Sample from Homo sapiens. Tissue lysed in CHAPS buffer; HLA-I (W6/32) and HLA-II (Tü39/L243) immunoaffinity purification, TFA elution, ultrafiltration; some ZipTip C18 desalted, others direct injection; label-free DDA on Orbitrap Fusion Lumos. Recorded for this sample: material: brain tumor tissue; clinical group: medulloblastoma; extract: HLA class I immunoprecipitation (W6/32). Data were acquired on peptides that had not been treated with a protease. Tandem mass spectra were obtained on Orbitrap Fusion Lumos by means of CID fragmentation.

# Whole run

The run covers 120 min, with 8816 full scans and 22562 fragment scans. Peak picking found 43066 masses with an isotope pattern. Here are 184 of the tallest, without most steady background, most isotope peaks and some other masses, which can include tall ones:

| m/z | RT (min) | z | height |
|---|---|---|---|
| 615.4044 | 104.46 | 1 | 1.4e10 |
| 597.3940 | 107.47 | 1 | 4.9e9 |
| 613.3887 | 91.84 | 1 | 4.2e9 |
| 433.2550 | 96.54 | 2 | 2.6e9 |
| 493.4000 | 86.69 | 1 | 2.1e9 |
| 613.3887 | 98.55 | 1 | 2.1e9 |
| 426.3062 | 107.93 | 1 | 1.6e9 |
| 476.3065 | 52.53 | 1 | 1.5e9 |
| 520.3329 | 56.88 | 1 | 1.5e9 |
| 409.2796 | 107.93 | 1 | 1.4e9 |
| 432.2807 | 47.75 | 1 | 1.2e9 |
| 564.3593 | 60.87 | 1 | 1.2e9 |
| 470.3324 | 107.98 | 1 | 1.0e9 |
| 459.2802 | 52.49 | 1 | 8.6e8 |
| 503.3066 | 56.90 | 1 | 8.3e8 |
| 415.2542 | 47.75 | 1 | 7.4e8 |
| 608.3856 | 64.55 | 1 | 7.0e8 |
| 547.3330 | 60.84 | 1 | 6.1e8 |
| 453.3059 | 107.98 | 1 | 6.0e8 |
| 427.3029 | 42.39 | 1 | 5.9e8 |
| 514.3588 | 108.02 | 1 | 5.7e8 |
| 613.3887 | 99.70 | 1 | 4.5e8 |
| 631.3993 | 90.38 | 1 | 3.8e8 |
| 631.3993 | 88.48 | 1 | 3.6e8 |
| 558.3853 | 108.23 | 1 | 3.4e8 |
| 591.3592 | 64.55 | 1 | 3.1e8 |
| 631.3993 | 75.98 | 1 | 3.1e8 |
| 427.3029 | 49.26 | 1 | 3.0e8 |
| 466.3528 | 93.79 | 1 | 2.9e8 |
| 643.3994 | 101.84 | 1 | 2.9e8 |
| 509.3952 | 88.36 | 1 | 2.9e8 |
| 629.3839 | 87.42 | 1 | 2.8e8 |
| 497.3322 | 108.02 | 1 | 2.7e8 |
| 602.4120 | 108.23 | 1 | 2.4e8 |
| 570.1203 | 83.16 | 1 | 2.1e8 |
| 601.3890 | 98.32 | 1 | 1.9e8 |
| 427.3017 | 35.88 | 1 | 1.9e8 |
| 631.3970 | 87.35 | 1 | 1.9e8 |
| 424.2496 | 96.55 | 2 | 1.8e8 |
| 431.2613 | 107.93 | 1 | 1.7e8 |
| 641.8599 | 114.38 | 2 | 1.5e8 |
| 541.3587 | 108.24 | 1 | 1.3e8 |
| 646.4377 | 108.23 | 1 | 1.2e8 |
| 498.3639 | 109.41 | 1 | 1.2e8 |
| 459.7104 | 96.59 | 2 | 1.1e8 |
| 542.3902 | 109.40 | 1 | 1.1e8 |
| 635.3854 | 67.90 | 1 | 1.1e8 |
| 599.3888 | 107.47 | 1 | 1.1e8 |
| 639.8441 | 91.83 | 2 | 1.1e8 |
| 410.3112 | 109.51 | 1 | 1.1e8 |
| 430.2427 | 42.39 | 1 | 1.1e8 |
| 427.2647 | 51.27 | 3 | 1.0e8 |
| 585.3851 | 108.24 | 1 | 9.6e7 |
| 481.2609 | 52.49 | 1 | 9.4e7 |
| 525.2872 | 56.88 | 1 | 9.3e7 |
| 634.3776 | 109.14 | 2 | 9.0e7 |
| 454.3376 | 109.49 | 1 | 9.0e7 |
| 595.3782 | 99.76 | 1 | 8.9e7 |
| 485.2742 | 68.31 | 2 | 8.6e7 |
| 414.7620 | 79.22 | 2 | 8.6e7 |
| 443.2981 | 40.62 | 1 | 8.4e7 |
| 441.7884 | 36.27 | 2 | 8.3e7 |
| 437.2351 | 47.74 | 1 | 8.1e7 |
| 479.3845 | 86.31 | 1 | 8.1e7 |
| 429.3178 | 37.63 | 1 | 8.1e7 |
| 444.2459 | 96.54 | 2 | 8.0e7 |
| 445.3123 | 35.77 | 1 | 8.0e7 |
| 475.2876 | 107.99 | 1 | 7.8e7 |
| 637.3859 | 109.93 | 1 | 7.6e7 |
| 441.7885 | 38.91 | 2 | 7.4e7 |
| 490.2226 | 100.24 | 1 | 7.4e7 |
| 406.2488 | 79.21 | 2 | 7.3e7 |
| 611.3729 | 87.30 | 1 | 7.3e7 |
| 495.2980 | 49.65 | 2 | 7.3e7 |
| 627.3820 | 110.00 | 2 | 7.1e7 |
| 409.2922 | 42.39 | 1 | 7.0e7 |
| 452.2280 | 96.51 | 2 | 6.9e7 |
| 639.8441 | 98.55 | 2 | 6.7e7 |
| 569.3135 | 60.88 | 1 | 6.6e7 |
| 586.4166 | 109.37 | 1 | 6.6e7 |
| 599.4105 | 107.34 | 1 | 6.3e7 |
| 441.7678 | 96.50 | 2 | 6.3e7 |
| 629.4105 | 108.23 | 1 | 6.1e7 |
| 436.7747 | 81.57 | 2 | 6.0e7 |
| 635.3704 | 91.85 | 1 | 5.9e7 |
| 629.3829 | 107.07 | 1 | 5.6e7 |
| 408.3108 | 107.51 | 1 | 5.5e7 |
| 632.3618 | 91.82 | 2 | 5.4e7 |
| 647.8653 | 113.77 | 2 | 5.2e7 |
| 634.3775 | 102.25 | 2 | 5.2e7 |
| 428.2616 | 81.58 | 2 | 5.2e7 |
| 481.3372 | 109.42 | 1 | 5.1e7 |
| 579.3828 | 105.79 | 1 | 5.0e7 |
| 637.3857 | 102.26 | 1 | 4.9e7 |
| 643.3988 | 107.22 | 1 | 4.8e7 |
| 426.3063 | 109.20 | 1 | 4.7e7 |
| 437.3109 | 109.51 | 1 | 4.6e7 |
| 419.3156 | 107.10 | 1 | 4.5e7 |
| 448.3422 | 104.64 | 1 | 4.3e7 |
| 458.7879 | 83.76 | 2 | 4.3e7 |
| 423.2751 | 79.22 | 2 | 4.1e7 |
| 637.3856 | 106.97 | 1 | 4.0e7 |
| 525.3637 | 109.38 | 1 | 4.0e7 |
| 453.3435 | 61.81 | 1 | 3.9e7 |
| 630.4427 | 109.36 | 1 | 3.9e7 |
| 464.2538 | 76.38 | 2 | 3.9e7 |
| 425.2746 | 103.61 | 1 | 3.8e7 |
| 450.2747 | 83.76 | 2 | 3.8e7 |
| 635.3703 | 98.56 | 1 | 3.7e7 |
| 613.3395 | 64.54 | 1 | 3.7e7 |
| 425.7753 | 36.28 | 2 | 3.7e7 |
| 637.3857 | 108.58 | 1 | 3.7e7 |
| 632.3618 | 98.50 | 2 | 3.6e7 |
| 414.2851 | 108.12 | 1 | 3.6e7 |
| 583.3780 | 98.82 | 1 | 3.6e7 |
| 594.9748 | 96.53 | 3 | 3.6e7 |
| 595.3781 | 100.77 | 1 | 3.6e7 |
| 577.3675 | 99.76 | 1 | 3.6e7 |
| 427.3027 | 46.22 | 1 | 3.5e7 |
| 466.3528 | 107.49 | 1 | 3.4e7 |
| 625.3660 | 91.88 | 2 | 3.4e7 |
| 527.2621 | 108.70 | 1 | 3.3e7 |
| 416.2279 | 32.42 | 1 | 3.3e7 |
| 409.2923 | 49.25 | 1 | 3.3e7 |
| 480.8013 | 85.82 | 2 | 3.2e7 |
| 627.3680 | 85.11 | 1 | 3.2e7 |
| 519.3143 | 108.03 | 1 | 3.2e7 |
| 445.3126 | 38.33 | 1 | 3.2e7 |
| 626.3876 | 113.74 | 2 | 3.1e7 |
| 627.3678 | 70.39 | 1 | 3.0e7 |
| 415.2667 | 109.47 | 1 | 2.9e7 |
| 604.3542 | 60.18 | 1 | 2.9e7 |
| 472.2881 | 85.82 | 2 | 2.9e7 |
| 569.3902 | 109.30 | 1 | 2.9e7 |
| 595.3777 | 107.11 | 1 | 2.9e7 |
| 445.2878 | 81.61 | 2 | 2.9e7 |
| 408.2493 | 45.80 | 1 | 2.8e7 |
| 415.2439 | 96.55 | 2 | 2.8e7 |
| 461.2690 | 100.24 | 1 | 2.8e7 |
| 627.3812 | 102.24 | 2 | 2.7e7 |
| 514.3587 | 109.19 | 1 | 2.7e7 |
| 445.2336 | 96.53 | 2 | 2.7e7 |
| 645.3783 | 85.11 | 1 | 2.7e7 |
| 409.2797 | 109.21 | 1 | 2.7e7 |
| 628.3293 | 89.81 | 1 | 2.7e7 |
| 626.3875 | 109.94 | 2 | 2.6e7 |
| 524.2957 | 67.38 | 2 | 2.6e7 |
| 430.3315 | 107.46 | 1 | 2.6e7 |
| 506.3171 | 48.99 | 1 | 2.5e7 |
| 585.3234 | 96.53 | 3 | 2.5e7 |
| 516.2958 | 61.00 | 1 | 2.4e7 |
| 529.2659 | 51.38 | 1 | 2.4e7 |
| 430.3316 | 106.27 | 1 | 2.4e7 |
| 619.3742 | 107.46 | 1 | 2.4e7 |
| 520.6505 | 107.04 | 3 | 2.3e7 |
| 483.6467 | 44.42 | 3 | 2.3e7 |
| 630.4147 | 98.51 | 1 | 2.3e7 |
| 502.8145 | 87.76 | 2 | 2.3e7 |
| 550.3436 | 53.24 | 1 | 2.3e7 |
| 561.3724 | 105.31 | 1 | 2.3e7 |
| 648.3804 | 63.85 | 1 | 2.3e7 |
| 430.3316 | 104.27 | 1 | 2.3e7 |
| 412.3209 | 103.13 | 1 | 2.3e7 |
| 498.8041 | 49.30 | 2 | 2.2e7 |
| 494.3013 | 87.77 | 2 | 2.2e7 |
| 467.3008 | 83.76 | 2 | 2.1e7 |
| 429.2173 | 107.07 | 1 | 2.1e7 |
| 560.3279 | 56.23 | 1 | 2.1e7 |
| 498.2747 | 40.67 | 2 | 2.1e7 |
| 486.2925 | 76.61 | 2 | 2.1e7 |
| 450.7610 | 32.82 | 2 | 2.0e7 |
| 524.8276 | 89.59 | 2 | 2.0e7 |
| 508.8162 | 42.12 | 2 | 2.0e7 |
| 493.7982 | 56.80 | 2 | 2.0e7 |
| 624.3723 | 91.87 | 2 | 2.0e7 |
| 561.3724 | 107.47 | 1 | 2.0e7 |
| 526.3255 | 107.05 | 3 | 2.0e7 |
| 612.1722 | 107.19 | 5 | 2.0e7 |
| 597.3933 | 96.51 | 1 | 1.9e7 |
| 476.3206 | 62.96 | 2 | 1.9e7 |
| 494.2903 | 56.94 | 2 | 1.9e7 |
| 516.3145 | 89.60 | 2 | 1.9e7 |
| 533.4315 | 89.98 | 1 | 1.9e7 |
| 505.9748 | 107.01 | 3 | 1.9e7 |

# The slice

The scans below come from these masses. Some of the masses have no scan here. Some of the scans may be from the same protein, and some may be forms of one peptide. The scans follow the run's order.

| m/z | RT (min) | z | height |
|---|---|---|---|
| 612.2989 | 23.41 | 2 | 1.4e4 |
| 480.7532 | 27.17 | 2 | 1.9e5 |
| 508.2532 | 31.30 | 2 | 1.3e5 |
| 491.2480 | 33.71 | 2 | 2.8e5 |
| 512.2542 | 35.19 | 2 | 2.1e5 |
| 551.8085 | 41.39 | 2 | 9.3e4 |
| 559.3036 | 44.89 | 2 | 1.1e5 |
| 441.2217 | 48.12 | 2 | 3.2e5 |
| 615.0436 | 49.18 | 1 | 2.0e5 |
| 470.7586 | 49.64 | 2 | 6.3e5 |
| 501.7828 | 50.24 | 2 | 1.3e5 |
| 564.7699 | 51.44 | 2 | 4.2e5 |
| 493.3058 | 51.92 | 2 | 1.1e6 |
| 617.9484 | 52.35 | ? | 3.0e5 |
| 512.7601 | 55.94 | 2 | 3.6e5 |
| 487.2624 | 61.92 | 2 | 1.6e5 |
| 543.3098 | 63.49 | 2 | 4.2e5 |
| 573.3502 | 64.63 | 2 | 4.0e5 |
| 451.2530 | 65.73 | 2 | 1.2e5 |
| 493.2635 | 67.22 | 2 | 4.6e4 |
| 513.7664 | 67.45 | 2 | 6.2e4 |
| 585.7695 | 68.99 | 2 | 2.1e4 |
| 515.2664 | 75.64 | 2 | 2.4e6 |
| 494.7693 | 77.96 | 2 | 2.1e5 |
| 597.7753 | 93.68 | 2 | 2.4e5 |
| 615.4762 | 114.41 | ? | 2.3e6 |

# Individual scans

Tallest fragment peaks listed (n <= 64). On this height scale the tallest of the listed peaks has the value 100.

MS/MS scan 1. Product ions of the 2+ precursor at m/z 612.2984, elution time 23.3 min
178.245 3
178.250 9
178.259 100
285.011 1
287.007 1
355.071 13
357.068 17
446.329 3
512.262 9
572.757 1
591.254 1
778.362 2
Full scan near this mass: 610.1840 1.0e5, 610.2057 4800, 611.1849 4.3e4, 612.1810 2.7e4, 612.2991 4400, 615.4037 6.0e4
Sequences that fit: unknown

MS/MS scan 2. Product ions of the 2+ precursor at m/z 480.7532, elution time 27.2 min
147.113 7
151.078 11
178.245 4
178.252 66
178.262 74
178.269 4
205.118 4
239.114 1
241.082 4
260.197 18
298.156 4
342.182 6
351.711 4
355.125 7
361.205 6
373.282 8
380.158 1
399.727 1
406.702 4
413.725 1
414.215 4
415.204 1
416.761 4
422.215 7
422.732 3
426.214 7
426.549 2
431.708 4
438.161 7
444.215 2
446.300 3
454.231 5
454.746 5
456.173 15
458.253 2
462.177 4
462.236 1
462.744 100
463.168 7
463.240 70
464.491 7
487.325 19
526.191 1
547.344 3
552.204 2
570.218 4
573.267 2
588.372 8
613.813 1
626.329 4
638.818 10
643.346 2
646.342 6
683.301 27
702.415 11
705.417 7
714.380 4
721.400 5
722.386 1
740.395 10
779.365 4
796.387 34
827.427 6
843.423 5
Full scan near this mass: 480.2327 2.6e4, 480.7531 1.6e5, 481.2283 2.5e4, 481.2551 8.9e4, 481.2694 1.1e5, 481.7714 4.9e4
Sequences that fit:
1) EENTNILK | 99%
Source protein: Tropomodulin-3 (TMOD3, Q9NYL9)
Labelled peaks: 147.113 is y1, 260.197 is y2, 373.282 is y3, 487.325 is y4, 588.372 is y5, 702.415 is y6, 351.711 is y6^2, 241.082 is b2-18, 355.125 is b3-18, 456.173 is b4-18, 570.218 is b5-18, 683.301 is b6-18, 796.387 is b7-18

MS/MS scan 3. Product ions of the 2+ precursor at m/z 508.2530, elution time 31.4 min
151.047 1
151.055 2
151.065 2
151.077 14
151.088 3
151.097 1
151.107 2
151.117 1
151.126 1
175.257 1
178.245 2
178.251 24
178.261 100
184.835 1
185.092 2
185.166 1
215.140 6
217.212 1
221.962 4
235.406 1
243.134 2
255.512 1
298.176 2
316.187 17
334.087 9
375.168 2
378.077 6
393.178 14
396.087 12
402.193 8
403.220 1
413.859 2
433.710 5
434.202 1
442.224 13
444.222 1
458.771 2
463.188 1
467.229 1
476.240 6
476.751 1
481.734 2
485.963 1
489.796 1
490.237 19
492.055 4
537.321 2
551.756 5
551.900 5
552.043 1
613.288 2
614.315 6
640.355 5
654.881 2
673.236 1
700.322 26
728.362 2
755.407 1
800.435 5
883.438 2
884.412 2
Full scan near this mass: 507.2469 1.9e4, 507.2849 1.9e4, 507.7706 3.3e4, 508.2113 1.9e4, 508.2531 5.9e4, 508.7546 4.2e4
Sequences that fit:
1) RMNPNSPSI | 99%
Source protein: Enhancer of rudimentary homolog (ERH, P84090)
Labelled peaks: 316.187 is y3, 403.220 is y4, 614.315 is y6, 728.362 is y7, 402.193 is b3, 613.288 is b5, 700.322 is b6, 884.412 is b8, 298.176 is y3-18

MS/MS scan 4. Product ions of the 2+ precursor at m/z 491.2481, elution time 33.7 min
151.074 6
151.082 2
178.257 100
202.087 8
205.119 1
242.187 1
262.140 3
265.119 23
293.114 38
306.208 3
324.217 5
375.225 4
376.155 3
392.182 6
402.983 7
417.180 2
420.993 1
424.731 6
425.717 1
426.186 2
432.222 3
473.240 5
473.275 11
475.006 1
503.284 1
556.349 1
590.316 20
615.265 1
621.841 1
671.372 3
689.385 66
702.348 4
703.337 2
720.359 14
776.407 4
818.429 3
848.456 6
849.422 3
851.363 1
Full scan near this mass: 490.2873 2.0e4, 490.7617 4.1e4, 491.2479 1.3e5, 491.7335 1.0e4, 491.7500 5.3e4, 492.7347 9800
Sequences that fit:
1) YEVSQLKD | 99%
Source protein: Cytosolic non-specific dipeptidase (CNDP2, Q96KP4)
Labelled peaks: 262.140 is y2, 375.225 is y3, 503.284 is y4, 590.316 is y5, 689.385 is y6, 818.429 is y7, 293.114 is b2, 392.182 is b3, 720.359 is b6, 848.456 is b7, 424.731 is b7^2, 671.372 is y6-18, 702.348 is b6-18, 703.337 is b6-17, 265.119 is a2, 242.187 is int. LK

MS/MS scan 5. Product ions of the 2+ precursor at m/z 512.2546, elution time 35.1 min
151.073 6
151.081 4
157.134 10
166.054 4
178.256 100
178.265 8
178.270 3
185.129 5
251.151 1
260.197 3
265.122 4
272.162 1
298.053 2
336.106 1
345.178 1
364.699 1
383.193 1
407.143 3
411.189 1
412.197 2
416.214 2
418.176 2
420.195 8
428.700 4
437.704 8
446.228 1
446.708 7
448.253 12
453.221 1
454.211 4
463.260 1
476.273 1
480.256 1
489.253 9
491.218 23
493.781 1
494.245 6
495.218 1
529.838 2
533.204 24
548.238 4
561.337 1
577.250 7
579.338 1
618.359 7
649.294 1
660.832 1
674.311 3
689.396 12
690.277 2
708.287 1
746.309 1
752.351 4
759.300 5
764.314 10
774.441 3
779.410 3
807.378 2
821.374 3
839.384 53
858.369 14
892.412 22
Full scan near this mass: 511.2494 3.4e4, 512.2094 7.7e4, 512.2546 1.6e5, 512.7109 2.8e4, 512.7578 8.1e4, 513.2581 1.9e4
Sequences that fit:
1) AISEM[Oxidation]TDKL | 99%
Source protein: ADP-ribosylation factor 4 (ARF4, P18085)
Labelled peaks: 260.197 is y2, 476.273 is y4, 752.351 is y6, 839.384 is y7, 420.195 is y7^2, 185.129 is b2, 272.162 is b3, 548.238 is b5, 649.294 is b6, 764.314 is b7, 892.412 is b8, 446.708 is b8^2, 821.374 is y7-18, 411.189 is y7-18^2, 383.193 is b4-18, 746.309 is b7-18, 437.704 is b8-18^2, 157.134 is a2, 480.256 is parent-64^2, 345.178 is int. TDK

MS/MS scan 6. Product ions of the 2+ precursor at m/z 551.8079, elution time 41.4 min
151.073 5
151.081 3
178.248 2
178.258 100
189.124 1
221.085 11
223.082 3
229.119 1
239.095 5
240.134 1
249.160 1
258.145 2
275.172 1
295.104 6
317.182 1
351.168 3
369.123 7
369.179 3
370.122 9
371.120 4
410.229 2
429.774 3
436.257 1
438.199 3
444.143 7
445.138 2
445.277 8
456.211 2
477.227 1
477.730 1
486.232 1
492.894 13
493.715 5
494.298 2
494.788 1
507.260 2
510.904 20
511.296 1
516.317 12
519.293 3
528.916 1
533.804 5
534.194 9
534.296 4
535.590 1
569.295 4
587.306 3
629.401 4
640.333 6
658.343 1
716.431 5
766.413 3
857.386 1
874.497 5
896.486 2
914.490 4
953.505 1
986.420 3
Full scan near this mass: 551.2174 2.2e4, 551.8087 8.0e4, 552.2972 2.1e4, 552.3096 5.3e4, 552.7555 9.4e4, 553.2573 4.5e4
Sequences that fit:
1) EVSASLAKQGL | 99%
Source protein: Microtubule-associated protein tau (MAPT, P10636)
Labelled peaks: 189.124 is y2, 317.182 is y3, 445.277 is y4, 516.317 is y5, 629.401 is y6, 716.431 is y7, 874.497 is y9, 229.119 is b2, 587.306 is b6, 658.343 is b7, 914.490 is b9, 369.179 is b4-18, 456.211 is b5-18, 569.295 is b6-18, 640.333 is b7-18, 896.486 is b9-18, 953.505 is b10-18, 240.134 is int. VSA-18, 258.145 is int. VSA

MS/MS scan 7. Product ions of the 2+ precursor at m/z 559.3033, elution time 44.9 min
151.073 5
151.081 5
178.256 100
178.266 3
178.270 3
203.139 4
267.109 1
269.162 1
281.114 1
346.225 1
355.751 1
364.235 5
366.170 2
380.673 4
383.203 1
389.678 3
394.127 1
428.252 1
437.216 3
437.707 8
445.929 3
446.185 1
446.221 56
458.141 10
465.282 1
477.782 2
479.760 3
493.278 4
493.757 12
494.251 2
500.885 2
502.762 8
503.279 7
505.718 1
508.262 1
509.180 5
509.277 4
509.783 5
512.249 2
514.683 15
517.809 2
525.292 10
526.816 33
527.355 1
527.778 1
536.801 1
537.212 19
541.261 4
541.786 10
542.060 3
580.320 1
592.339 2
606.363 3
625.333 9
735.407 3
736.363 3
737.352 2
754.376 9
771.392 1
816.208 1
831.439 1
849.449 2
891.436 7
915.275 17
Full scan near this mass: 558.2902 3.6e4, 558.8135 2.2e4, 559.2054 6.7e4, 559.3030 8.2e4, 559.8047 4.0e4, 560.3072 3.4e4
Sequences that fit:
1) LLHEIENHL | 99%
Source protein: Pleckstrin homology domain-containing family G member 1 (PLEKHG1, Q9ULL1)
Labelled peaks: 269.162 is y2, 383.203 is y3, 512.249 is y4, 625.333 is y5, 754.376 is y6, 891.436 is y7, 446.221 is y7^2, 502.762 is y8^2, 364.235 is b3, 493.278 is b4, 606.363 is b5, 735.407 is b6, 849.449 is b7, 493.757 is b8^2, 736.363 is y6-18, 737.352 is y6-17, 437.216 is y7-18^2, 437.707 is y7-17^2, 494.251 is y8-17^2, 346.225 is b3-18, 831.439 is b7-18, 465.282 is a4

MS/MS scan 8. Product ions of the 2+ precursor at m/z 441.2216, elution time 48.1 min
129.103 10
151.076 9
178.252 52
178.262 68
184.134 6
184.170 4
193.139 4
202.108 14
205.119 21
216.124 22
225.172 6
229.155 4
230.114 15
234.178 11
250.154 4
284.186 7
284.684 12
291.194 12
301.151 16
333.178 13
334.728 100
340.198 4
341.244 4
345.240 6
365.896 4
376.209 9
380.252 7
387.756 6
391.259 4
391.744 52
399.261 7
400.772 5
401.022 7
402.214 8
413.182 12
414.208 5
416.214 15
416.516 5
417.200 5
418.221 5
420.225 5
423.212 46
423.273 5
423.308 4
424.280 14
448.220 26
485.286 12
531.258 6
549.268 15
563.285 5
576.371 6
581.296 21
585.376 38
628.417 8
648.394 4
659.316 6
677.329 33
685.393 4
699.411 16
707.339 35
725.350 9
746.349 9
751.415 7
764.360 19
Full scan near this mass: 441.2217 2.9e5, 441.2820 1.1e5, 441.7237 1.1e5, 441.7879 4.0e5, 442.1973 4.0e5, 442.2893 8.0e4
Sequences that fit:
1) GVGSFTQSV | 99%
Source protein: NFX1-type zinc finger-containing protein 1 (ZNFX1, Q9P2E3)
Labelled peaks: 205.119 is y2, 333.178 is y3, 581.296 is y5, 725.350 is y7, 301.151 is b4, 448.220 is b5, 549.268 is b6, 677.329 is b7, 764.360 is b8, 416.214 is y4-18, 417.200 is y4-17, 563.285 is y5-18, 707.339 is y7-18, 531.258 is b6-18, 659.316 is b7-18, 746.349 is b8-18, 129.103 is a2, 420.225 is a5

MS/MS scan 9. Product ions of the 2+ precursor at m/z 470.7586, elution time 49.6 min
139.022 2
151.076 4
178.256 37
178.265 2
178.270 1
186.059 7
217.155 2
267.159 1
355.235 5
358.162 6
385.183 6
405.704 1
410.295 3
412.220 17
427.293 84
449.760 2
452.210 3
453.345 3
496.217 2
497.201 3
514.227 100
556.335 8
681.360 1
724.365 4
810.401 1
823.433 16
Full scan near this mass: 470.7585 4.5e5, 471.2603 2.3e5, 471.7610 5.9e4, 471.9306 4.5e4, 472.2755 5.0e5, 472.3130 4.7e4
Sequences that fit:
1) GQQAEPLVV | 99%
Source protein: Disabled homolog 2 (DAB2, P98082)
Labelled peaks: 217.155 is y2, 427.293 is y4, 556.335 is y5, 385.183 is b4, 514.227 is b5, 724.365 is b7, 823.433 is b8, 496.217 is b5-18, 497.201 is b5-17

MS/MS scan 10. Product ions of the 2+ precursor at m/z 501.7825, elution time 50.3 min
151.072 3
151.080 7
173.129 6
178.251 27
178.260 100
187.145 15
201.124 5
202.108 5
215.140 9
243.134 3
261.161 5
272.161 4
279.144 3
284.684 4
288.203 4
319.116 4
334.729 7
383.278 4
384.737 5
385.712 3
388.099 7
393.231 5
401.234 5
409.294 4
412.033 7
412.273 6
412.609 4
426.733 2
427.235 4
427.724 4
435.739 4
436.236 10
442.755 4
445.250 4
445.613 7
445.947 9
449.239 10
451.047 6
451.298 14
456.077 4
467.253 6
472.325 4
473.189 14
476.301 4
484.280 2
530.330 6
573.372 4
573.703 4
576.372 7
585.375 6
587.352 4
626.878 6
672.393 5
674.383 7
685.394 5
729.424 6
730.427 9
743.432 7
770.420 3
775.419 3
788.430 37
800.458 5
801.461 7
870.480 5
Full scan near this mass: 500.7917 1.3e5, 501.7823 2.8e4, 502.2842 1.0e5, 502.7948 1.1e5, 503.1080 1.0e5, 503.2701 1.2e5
Sequences that fit:
1) TLNSDLARL | 99%
Source protein: Leukocyte elastase inhibitor (SERPINB1, P30740)
Labelled peaks: 288.203 is y2, 472.325 is y4, 587.352 is y5, 674.383 is y6, 788.430 is y7, 215.140 is b2, 436.236 is b8^2, 770.420 is y7-18, 385.712 is y7-18^2, 427.235 is b8-18^2, 427.724 is b8-17^2, 187.145 is a2

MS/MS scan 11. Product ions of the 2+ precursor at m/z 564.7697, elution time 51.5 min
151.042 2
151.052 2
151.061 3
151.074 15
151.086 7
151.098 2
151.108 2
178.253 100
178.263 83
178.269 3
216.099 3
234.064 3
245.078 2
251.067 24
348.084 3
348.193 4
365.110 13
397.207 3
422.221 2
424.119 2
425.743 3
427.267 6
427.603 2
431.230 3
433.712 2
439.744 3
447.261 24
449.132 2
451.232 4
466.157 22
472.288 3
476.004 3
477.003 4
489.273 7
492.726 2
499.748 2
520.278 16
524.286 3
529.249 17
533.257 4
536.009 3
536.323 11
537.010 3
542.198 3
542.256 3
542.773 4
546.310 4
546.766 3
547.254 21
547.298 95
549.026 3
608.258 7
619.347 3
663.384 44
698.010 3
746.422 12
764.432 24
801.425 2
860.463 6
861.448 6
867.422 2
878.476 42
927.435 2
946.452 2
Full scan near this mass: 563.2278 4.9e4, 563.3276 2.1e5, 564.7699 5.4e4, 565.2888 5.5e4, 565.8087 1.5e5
Sequences that fit: no confident match

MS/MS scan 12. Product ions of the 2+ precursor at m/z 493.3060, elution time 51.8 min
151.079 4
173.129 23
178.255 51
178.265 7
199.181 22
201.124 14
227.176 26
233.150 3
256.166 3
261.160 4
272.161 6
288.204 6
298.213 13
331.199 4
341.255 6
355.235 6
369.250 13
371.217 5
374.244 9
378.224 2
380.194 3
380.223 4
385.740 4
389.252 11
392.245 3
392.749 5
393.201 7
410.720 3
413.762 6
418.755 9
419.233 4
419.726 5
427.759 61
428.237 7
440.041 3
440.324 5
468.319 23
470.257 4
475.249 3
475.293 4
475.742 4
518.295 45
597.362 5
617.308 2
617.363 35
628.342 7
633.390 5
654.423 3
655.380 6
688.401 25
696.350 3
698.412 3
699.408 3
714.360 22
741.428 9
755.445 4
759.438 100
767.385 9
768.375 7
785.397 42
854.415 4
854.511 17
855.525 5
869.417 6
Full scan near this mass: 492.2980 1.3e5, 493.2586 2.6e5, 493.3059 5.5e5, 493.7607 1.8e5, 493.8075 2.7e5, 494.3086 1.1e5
Sequences that fit:
1) ILAAVETRL | 99%
Source protein: F-box only protein 28 (FBXO28, Q9NVF7)
Labelled peaks: 288.204 is y2, 389.252 is y3, 518.295 is y4, 617.363 is y5, 688.401 is y6, 759.438 is y7, 380.223 is y7^2, 227.176 is b2, 298.213 is b3, 369.250 is b4, 468.319 is b5, 597.362 is b6, 698.412 is b7, 854.511 is b8, 427.759 is b8^2, 741.428 is y7-18, 371.217 is y7-18^2, 418.755 is b8-18^2, 199.181 is a2, 341.255 is a4, 440.324 is a5, 256.166 is int. LAA, 355.235 is int. LAAV
Likely also present: SLAPHFNSL/2 at m/z 493.26, with 201.124 is b2, 272.161 is b3, 617.308 is y5, 714.360 is y6, 767.385 is b7, 785.397 is y7, 854.415 is b8

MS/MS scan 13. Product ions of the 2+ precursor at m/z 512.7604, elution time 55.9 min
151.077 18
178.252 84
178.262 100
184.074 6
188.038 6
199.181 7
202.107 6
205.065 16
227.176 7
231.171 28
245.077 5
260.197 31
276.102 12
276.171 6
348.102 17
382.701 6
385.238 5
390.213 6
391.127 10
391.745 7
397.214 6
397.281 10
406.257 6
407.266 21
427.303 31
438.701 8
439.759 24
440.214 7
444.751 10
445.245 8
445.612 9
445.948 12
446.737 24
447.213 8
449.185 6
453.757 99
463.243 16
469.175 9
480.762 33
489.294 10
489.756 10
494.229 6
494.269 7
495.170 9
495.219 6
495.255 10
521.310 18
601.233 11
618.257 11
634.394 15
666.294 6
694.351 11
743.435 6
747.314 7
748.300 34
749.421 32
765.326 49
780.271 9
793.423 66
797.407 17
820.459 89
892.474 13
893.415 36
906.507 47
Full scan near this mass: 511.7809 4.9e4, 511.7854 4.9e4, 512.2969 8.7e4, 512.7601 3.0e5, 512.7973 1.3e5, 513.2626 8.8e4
Sequences that fit:
1) GM[Oxidation]ADLNFKI | 99%
Source protein: Probable E3 ubiquitin-protein ligase HECTD2 (HECTD2, Q5U5R9)
Labelled peaks: 260.197 is y2, 407.266 is y3, 521.310 is y4, 634.394 is y5, 749.421 is y6, 820.459 is y7, 205.065 is b2, 276.102 is b3, 391.127 is b4, 618.257 is b6, 765.326 is b7, 893.415 is b8, 447.213 is b8^2, 440.214 is b5-64, 601.233 is b6-17, 747.314 is b7-18, 748.300 is b7-17, 438.701 is b8-17^2, 480.762 is parent-64^2, 390.213 is int. NFK

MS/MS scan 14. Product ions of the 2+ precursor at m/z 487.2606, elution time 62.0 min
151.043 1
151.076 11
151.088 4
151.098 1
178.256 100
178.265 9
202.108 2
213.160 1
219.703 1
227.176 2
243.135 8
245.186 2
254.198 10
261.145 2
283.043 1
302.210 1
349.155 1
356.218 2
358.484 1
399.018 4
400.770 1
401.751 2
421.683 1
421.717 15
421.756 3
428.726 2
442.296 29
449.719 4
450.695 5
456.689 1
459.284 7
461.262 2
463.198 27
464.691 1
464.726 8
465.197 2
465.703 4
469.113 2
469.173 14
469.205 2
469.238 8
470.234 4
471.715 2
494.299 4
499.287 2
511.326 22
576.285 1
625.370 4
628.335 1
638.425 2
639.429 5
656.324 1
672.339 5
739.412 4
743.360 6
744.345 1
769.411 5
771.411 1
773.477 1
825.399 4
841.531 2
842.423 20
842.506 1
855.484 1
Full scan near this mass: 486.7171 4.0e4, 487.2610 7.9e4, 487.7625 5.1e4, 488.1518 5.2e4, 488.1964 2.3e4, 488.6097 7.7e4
Sequences that fit:
1) VIANINNCL | 99%
Source protein: Tumor necrosis factor alpha-induced protein 2 (TNFAIP2, Q03169)
Labelled peaks: 349.155 is y3, 463.198 is y4, 576.285 is y5, 213.160 is b2, 511.326 is b5, 625.370 is b6, 739.412 is b7, 842.423 is b8, 744.345 is y7-17, 494.299 is b5-17, 825.399 is b8-17

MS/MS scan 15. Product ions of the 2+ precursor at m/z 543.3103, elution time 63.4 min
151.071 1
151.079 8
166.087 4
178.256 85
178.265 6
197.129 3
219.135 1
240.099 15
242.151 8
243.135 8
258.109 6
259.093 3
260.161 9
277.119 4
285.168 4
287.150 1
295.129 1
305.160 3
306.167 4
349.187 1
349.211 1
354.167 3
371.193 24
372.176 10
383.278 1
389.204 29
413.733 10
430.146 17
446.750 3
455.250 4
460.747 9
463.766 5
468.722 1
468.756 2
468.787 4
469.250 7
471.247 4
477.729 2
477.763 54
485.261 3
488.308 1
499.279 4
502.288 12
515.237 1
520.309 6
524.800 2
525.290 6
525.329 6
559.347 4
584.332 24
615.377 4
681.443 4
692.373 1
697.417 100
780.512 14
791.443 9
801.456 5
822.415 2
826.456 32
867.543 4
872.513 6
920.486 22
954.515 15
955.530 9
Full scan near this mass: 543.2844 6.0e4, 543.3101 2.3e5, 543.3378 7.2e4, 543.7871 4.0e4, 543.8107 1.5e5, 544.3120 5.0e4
Sequences that fit:
1) RQWLIEQI | 99%
Source protein: Interferon regulatory factor 8 (IRF8, Q02556)
Labelled peaks: 260.161 is y2, 389.204 is y3, 502.288 is y4, 615.377 is y5, 801.456 is y6, 285.168 is b2, 471.247 is b3, 584.332 is b4, 697.417 is b5, 349.211 is b5^2, 826.456 is b6, 413.733 is b6^2, 954.515 is b7, 477.763 is b7^2, 242.151 is y2-18, 243.135 is y2-17, 371.193 is y3-18, 372.176 is y3-17, 485.261 is y4-17, 468.756 is b7-18^2, 469.250 is b7-17^2, 240.099 is int. EQ-18, 258.109 is int. EQ
Likely also present: RLIGQIVSSI/2 at m/z 543.34, with 219.135 is y2, 306.167 is y3, 383.278 is b3, 681.443 is b6, 780.512 is b7, 867.543 is b8

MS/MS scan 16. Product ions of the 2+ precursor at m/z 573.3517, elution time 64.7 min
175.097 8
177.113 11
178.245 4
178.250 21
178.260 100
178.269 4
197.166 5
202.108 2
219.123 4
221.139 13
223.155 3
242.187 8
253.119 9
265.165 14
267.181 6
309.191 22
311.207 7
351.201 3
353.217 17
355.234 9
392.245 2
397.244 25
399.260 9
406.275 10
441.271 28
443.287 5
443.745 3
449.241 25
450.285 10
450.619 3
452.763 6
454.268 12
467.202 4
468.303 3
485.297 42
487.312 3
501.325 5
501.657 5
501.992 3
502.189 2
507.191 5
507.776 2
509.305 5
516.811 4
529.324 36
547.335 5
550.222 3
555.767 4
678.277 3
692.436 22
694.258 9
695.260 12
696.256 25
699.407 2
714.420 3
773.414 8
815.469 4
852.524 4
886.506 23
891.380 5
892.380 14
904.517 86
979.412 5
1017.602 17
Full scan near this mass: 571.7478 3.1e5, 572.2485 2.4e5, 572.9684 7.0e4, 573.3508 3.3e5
Sequences that fit:
1) KLPDFLTAKL | 99%
Source protein: Apoptosis inhibitor 5 (API5, Q9BZZ5)
Labelled peaks: 692.436 is y6, 904.517 is y8, 452.763 is y8^2, 1017.602 is y9, 509.305 is y9^2, 242.187 is b2, 454.268 is b4, 714.420 is b6, 815.469 is b7, 886.506 is b8

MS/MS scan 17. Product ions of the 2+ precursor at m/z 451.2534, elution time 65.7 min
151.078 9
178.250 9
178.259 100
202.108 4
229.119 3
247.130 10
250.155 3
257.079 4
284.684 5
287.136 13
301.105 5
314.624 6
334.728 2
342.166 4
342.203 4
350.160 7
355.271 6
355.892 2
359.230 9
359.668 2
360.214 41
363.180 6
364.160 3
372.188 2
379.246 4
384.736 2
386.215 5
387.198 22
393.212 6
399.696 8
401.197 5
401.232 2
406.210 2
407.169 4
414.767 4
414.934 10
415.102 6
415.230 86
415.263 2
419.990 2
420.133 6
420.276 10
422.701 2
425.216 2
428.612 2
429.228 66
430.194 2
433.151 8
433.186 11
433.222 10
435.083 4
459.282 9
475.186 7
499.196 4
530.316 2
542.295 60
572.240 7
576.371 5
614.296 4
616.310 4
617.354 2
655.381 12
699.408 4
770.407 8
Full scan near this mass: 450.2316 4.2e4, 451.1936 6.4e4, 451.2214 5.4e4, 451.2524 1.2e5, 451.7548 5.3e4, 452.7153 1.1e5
Sequences that fit:
1) GQVSAVLDI | 95%
2) TVQNVLDL | 5%
The fragments do not clearly separate these candidates.
Source protein: Zinc finger and BTB domain-containing protein 37 (ZBTB37, Q5TC79)
Labelled peaks for the leading candidate: 247.130 is y2, 360.214 is y3, 459.282 is y4, 530.316 is y5, 617.354 is y6, 372.188 is b4, 542.295 is b6, 655.381 is b7, 770.407 is b8, 229.119 is y2-18, 342.203 is y3-18, 425.216 is b5-18

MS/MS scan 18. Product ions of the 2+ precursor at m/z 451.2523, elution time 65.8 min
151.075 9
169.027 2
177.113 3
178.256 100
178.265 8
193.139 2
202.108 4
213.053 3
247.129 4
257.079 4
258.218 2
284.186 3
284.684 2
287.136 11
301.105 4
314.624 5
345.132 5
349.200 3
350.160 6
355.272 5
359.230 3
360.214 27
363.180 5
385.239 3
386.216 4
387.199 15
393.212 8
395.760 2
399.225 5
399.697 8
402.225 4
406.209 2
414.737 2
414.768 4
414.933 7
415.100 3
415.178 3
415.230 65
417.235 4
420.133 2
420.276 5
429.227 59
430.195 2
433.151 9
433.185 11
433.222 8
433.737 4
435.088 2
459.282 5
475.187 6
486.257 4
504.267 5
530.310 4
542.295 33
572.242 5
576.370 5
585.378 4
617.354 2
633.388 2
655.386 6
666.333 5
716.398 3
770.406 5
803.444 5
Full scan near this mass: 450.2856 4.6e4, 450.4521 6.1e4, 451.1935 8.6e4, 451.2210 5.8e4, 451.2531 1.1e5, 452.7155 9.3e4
Same precursor as scan 17 and at about the same time. The peaks in common include scan 17's b6, b8, y2, y3, y4 and y6.
Sequences that fit:
1) GQVSAVLDI | 99%
Source protein: Zinc finger and BTB domain-containing protein 37 (ZBTB37, Q5TC79)
Labelled peaks: 247.129 is y2, 360.214 is y3, 459.282 is y4, 617.354 is y6, 542.295 is b6, 770.406 is b8

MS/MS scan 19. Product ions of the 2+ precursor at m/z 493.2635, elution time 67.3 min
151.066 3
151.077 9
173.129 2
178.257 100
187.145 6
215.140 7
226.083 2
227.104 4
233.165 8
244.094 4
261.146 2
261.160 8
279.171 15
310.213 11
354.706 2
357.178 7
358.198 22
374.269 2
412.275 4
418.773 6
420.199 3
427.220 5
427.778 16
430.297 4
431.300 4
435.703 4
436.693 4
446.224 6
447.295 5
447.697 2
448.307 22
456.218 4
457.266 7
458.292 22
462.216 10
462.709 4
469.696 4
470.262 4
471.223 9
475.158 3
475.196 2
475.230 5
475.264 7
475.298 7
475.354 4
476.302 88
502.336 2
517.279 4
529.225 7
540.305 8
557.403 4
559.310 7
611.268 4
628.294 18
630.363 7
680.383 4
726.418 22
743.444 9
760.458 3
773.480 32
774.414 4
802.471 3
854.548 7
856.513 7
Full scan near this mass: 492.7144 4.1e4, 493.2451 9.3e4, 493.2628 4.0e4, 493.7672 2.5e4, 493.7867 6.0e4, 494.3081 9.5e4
Sequences that fit:
1) SLPELGQEL | 65%
Source protein: Serine/threonine-protein kinase LMTK2 (LMTK2, Q8IWU2), if the peptide is right
Labelled peaks: 261.146 is y2, 446.224 is y4, 559.310 is y5, 427.220 is b4, 540.305 is b5, 173.129 is a2

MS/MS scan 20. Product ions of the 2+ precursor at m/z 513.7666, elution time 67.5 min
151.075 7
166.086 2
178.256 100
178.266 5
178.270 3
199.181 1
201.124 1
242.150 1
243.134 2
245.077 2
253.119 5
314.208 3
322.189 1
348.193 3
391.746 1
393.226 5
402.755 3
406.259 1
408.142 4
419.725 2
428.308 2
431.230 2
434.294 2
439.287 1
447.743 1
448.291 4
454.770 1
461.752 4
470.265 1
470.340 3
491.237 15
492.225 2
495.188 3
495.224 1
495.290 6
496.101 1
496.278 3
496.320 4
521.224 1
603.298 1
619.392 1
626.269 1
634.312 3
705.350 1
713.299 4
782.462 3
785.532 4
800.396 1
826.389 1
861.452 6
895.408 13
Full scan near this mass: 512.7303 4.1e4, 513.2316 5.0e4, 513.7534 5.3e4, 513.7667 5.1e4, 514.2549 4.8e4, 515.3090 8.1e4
Sequences that fit:
1) DEYLLARF | 90%
Source protein: Disabled homolog 2 (DAB2, P98082)
Labelled peaks: 166.086 is y1, 322.189 is y2, 393.226 is y3, 619.392 is y5, 782.462 is y6, 245.077 is b2, 408.142 is b3, 521.224 is b4, 634.312 is b5, 705.350 is b6, 861.452 is b7, 431.230 is b7^2, 447.743 is y7-17^2

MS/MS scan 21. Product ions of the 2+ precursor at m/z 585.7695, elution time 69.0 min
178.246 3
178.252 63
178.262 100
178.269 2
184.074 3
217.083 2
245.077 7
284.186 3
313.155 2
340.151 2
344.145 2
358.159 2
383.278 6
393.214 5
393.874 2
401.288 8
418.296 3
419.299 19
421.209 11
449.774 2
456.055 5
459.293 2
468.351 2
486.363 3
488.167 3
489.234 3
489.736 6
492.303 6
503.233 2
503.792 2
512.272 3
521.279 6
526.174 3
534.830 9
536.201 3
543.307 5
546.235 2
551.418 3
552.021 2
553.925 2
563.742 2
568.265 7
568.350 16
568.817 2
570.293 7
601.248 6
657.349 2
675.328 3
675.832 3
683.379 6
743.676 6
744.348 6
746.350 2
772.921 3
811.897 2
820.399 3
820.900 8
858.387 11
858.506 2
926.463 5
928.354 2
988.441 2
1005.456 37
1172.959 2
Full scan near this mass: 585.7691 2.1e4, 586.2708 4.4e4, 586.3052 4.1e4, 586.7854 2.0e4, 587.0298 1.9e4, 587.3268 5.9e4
Sequences that fit:
1) DENELKEFF | 99%
Source protein: Ras GTPase-activating protein-binding protein 2 (G3BP2, Q9UN86)
Labelled peaks: 313.155 is y2, 570.293 is y4, 683.379 is y5, 926.463 is y7, 245.077 is b2, 488.167 is b4, 601.248 is b5, 858.387 is b7, 1005.456 is b8, 503.233 is b8^2, 217.083 is a2

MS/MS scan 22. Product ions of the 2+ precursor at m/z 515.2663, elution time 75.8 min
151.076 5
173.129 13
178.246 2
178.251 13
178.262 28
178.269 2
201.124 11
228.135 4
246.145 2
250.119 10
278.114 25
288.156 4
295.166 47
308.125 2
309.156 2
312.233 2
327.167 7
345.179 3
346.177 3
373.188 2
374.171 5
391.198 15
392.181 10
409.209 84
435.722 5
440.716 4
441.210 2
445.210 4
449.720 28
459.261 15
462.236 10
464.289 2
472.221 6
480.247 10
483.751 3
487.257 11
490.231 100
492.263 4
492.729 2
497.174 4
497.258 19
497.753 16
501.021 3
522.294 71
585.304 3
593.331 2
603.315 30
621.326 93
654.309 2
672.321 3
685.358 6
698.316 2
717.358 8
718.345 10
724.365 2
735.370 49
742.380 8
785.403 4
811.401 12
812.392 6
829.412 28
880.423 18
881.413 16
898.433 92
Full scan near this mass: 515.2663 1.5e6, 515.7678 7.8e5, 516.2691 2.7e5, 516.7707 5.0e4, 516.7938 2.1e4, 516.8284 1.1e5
Sequences that fit:
1) SLSGYINYL | 99%
Source protein: WD repeat-containing protein 1 (WDR1, O75083)
Labelled peaks: 295.166 is y2, 409.209 is y3, 522.294 is y4, 685.358 is y5, 742.380 is y6, 829.412 is y7, 201.124 is b2, 288.156 is b3, 345.179 is b4, 621.326 is b6, 735.370 is b7, 898.433 is b8, 391.198 is y3-18, 392.181 is y3-17, 811.401 is y7-18, 812.392 is y7-17, 327.167 is b4-18, 490.231 is b5-18, 603.315 is b6-18, 717.358 is b7-18, 718.345 is b7-17, 880.423 is b8-18, 881.413 is b8-17, 173.129 is a2, 593.331 is a6, 228.135 is int. IN, 250.119 is int. NY-28, 278.114 is int. NY, 308.125 is int. SGY

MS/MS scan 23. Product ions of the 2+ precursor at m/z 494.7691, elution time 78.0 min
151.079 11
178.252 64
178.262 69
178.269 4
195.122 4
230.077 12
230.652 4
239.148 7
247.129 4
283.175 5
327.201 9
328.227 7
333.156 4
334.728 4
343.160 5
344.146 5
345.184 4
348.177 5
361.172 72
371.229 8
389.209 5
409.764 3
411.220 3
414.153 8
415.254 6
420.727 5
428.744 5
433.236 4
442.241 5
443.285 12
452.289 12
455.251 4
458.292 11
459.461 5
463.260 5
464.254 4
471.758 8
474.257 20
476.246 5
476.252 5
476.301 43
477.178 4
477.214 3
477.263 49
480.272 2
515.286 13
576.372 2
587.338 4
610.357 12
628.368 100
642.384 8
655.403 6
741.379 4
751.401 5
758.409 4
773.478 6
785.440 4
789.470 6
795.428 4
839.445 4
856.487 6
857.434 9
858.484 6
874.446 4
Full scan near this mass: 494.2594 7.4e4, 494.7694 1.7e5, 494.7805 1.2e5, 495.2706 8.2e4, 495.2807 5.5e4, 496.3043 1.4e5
Sequences that fit:
1) SLNSLINDL | 45%
2) VSSQLLNDL | 40%
3) KLEGSINDI | 15%
The fragments do not clearly separate these candidates.
Source protein: Coiled-coil domain-containing protein 186 (CCDC186, Q7Z3E2), if the peptide is right
Labelled peaks for the leading candidate: 247.129 is y2, 361.172 is y3, 474.257 is y4, 587.338 is y5, 515.286 is b5, 628.368 is b6, 857.434 is b8, 343.160 is y3-18, 344.146 is y3-17, 610.357 is b6-18

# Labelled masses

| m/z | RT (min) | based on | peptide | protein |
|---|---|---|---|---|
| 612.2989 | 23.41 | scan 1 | no label | - |
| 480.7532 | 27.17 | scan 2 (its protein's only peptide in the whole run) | EENTNILK | TMOD3 (rests on one peptide) |
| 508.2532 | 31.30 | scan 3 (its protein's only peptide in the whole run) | RMNPNSPSI | ERH (rests on one peptide) |
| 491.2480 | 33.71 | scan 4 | YEVSQLKD | CNDP2 |
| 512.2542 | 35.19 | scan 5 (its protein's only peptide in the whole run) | AISEM[Oxidation]TDKL | ARF4 (rests on one peptide) |
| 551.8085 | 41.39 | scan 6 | EVSASLAKQGL | MAPT |
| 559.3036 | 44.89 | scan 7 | LLHEIENHL | PLEKHG1 |
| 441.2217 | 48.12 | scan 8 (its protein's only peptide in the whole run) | GVGSFTQSV | ZNFX1 (rests on one peptide) |
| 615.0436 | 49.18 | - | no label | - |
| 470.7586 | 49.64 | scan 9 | GQQAEPLVV | DAB2 |
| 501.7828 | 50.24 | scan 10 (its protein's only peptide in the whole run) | TLNSDLARL | SERPINB1 (rests on one peptide) |
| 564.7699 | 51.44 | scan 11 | no label | - |
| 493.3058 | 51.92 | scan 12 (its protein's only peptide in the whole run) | ILAAVETRL | FBXO28 (rests on one peptide) |
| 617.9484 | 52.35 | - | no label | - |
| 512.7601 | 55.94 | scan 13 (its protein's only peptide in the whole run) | GM[Oxidation]ADLNFKI | HECTD2 (rests on one peptide) |
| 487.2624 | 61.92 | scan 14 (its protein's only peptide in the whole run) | VIANINNCL | TNFAIP2 (rests on one peptide) |
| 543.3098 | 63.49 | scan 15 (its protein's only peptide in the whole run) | RQWLIEQI | IRF8 (rests on one peptide) |
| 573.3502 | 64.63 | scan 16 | KLPDFLTAKL | API5 |
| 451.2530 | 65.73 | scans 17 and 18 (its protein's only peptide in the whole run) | GQVSAVLDI | ZBTB37 (rests on one peptide) |
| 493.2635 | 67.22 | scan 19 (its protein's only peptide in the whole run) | SLPELGQEL (uncertain) | LMTK2, if the peptide is right (rests on one peptide) |
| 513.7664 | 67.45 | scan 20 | DEYLLARF | DAB2 |
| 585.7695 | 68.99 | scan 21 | DENELKEFF | G3BP2 |
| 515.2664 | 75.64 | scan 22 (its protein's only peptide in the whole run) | SLSGYINYL | WDR1 (rests on one peptide) |
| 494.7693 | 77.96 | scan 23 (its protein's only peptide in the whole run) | SLNSLINDL (only a guess) | CCDC186, if the peptide is right (rests on one peptide) |
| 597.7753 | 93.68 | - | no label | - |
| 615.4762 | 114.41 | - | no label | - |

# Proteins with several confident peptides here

- Scans 9 and 20: 2 peptides of Disabled homolog 2 (DAB2, P98082). These scans cover residues 36-43 and 152-160 of its 770 residues.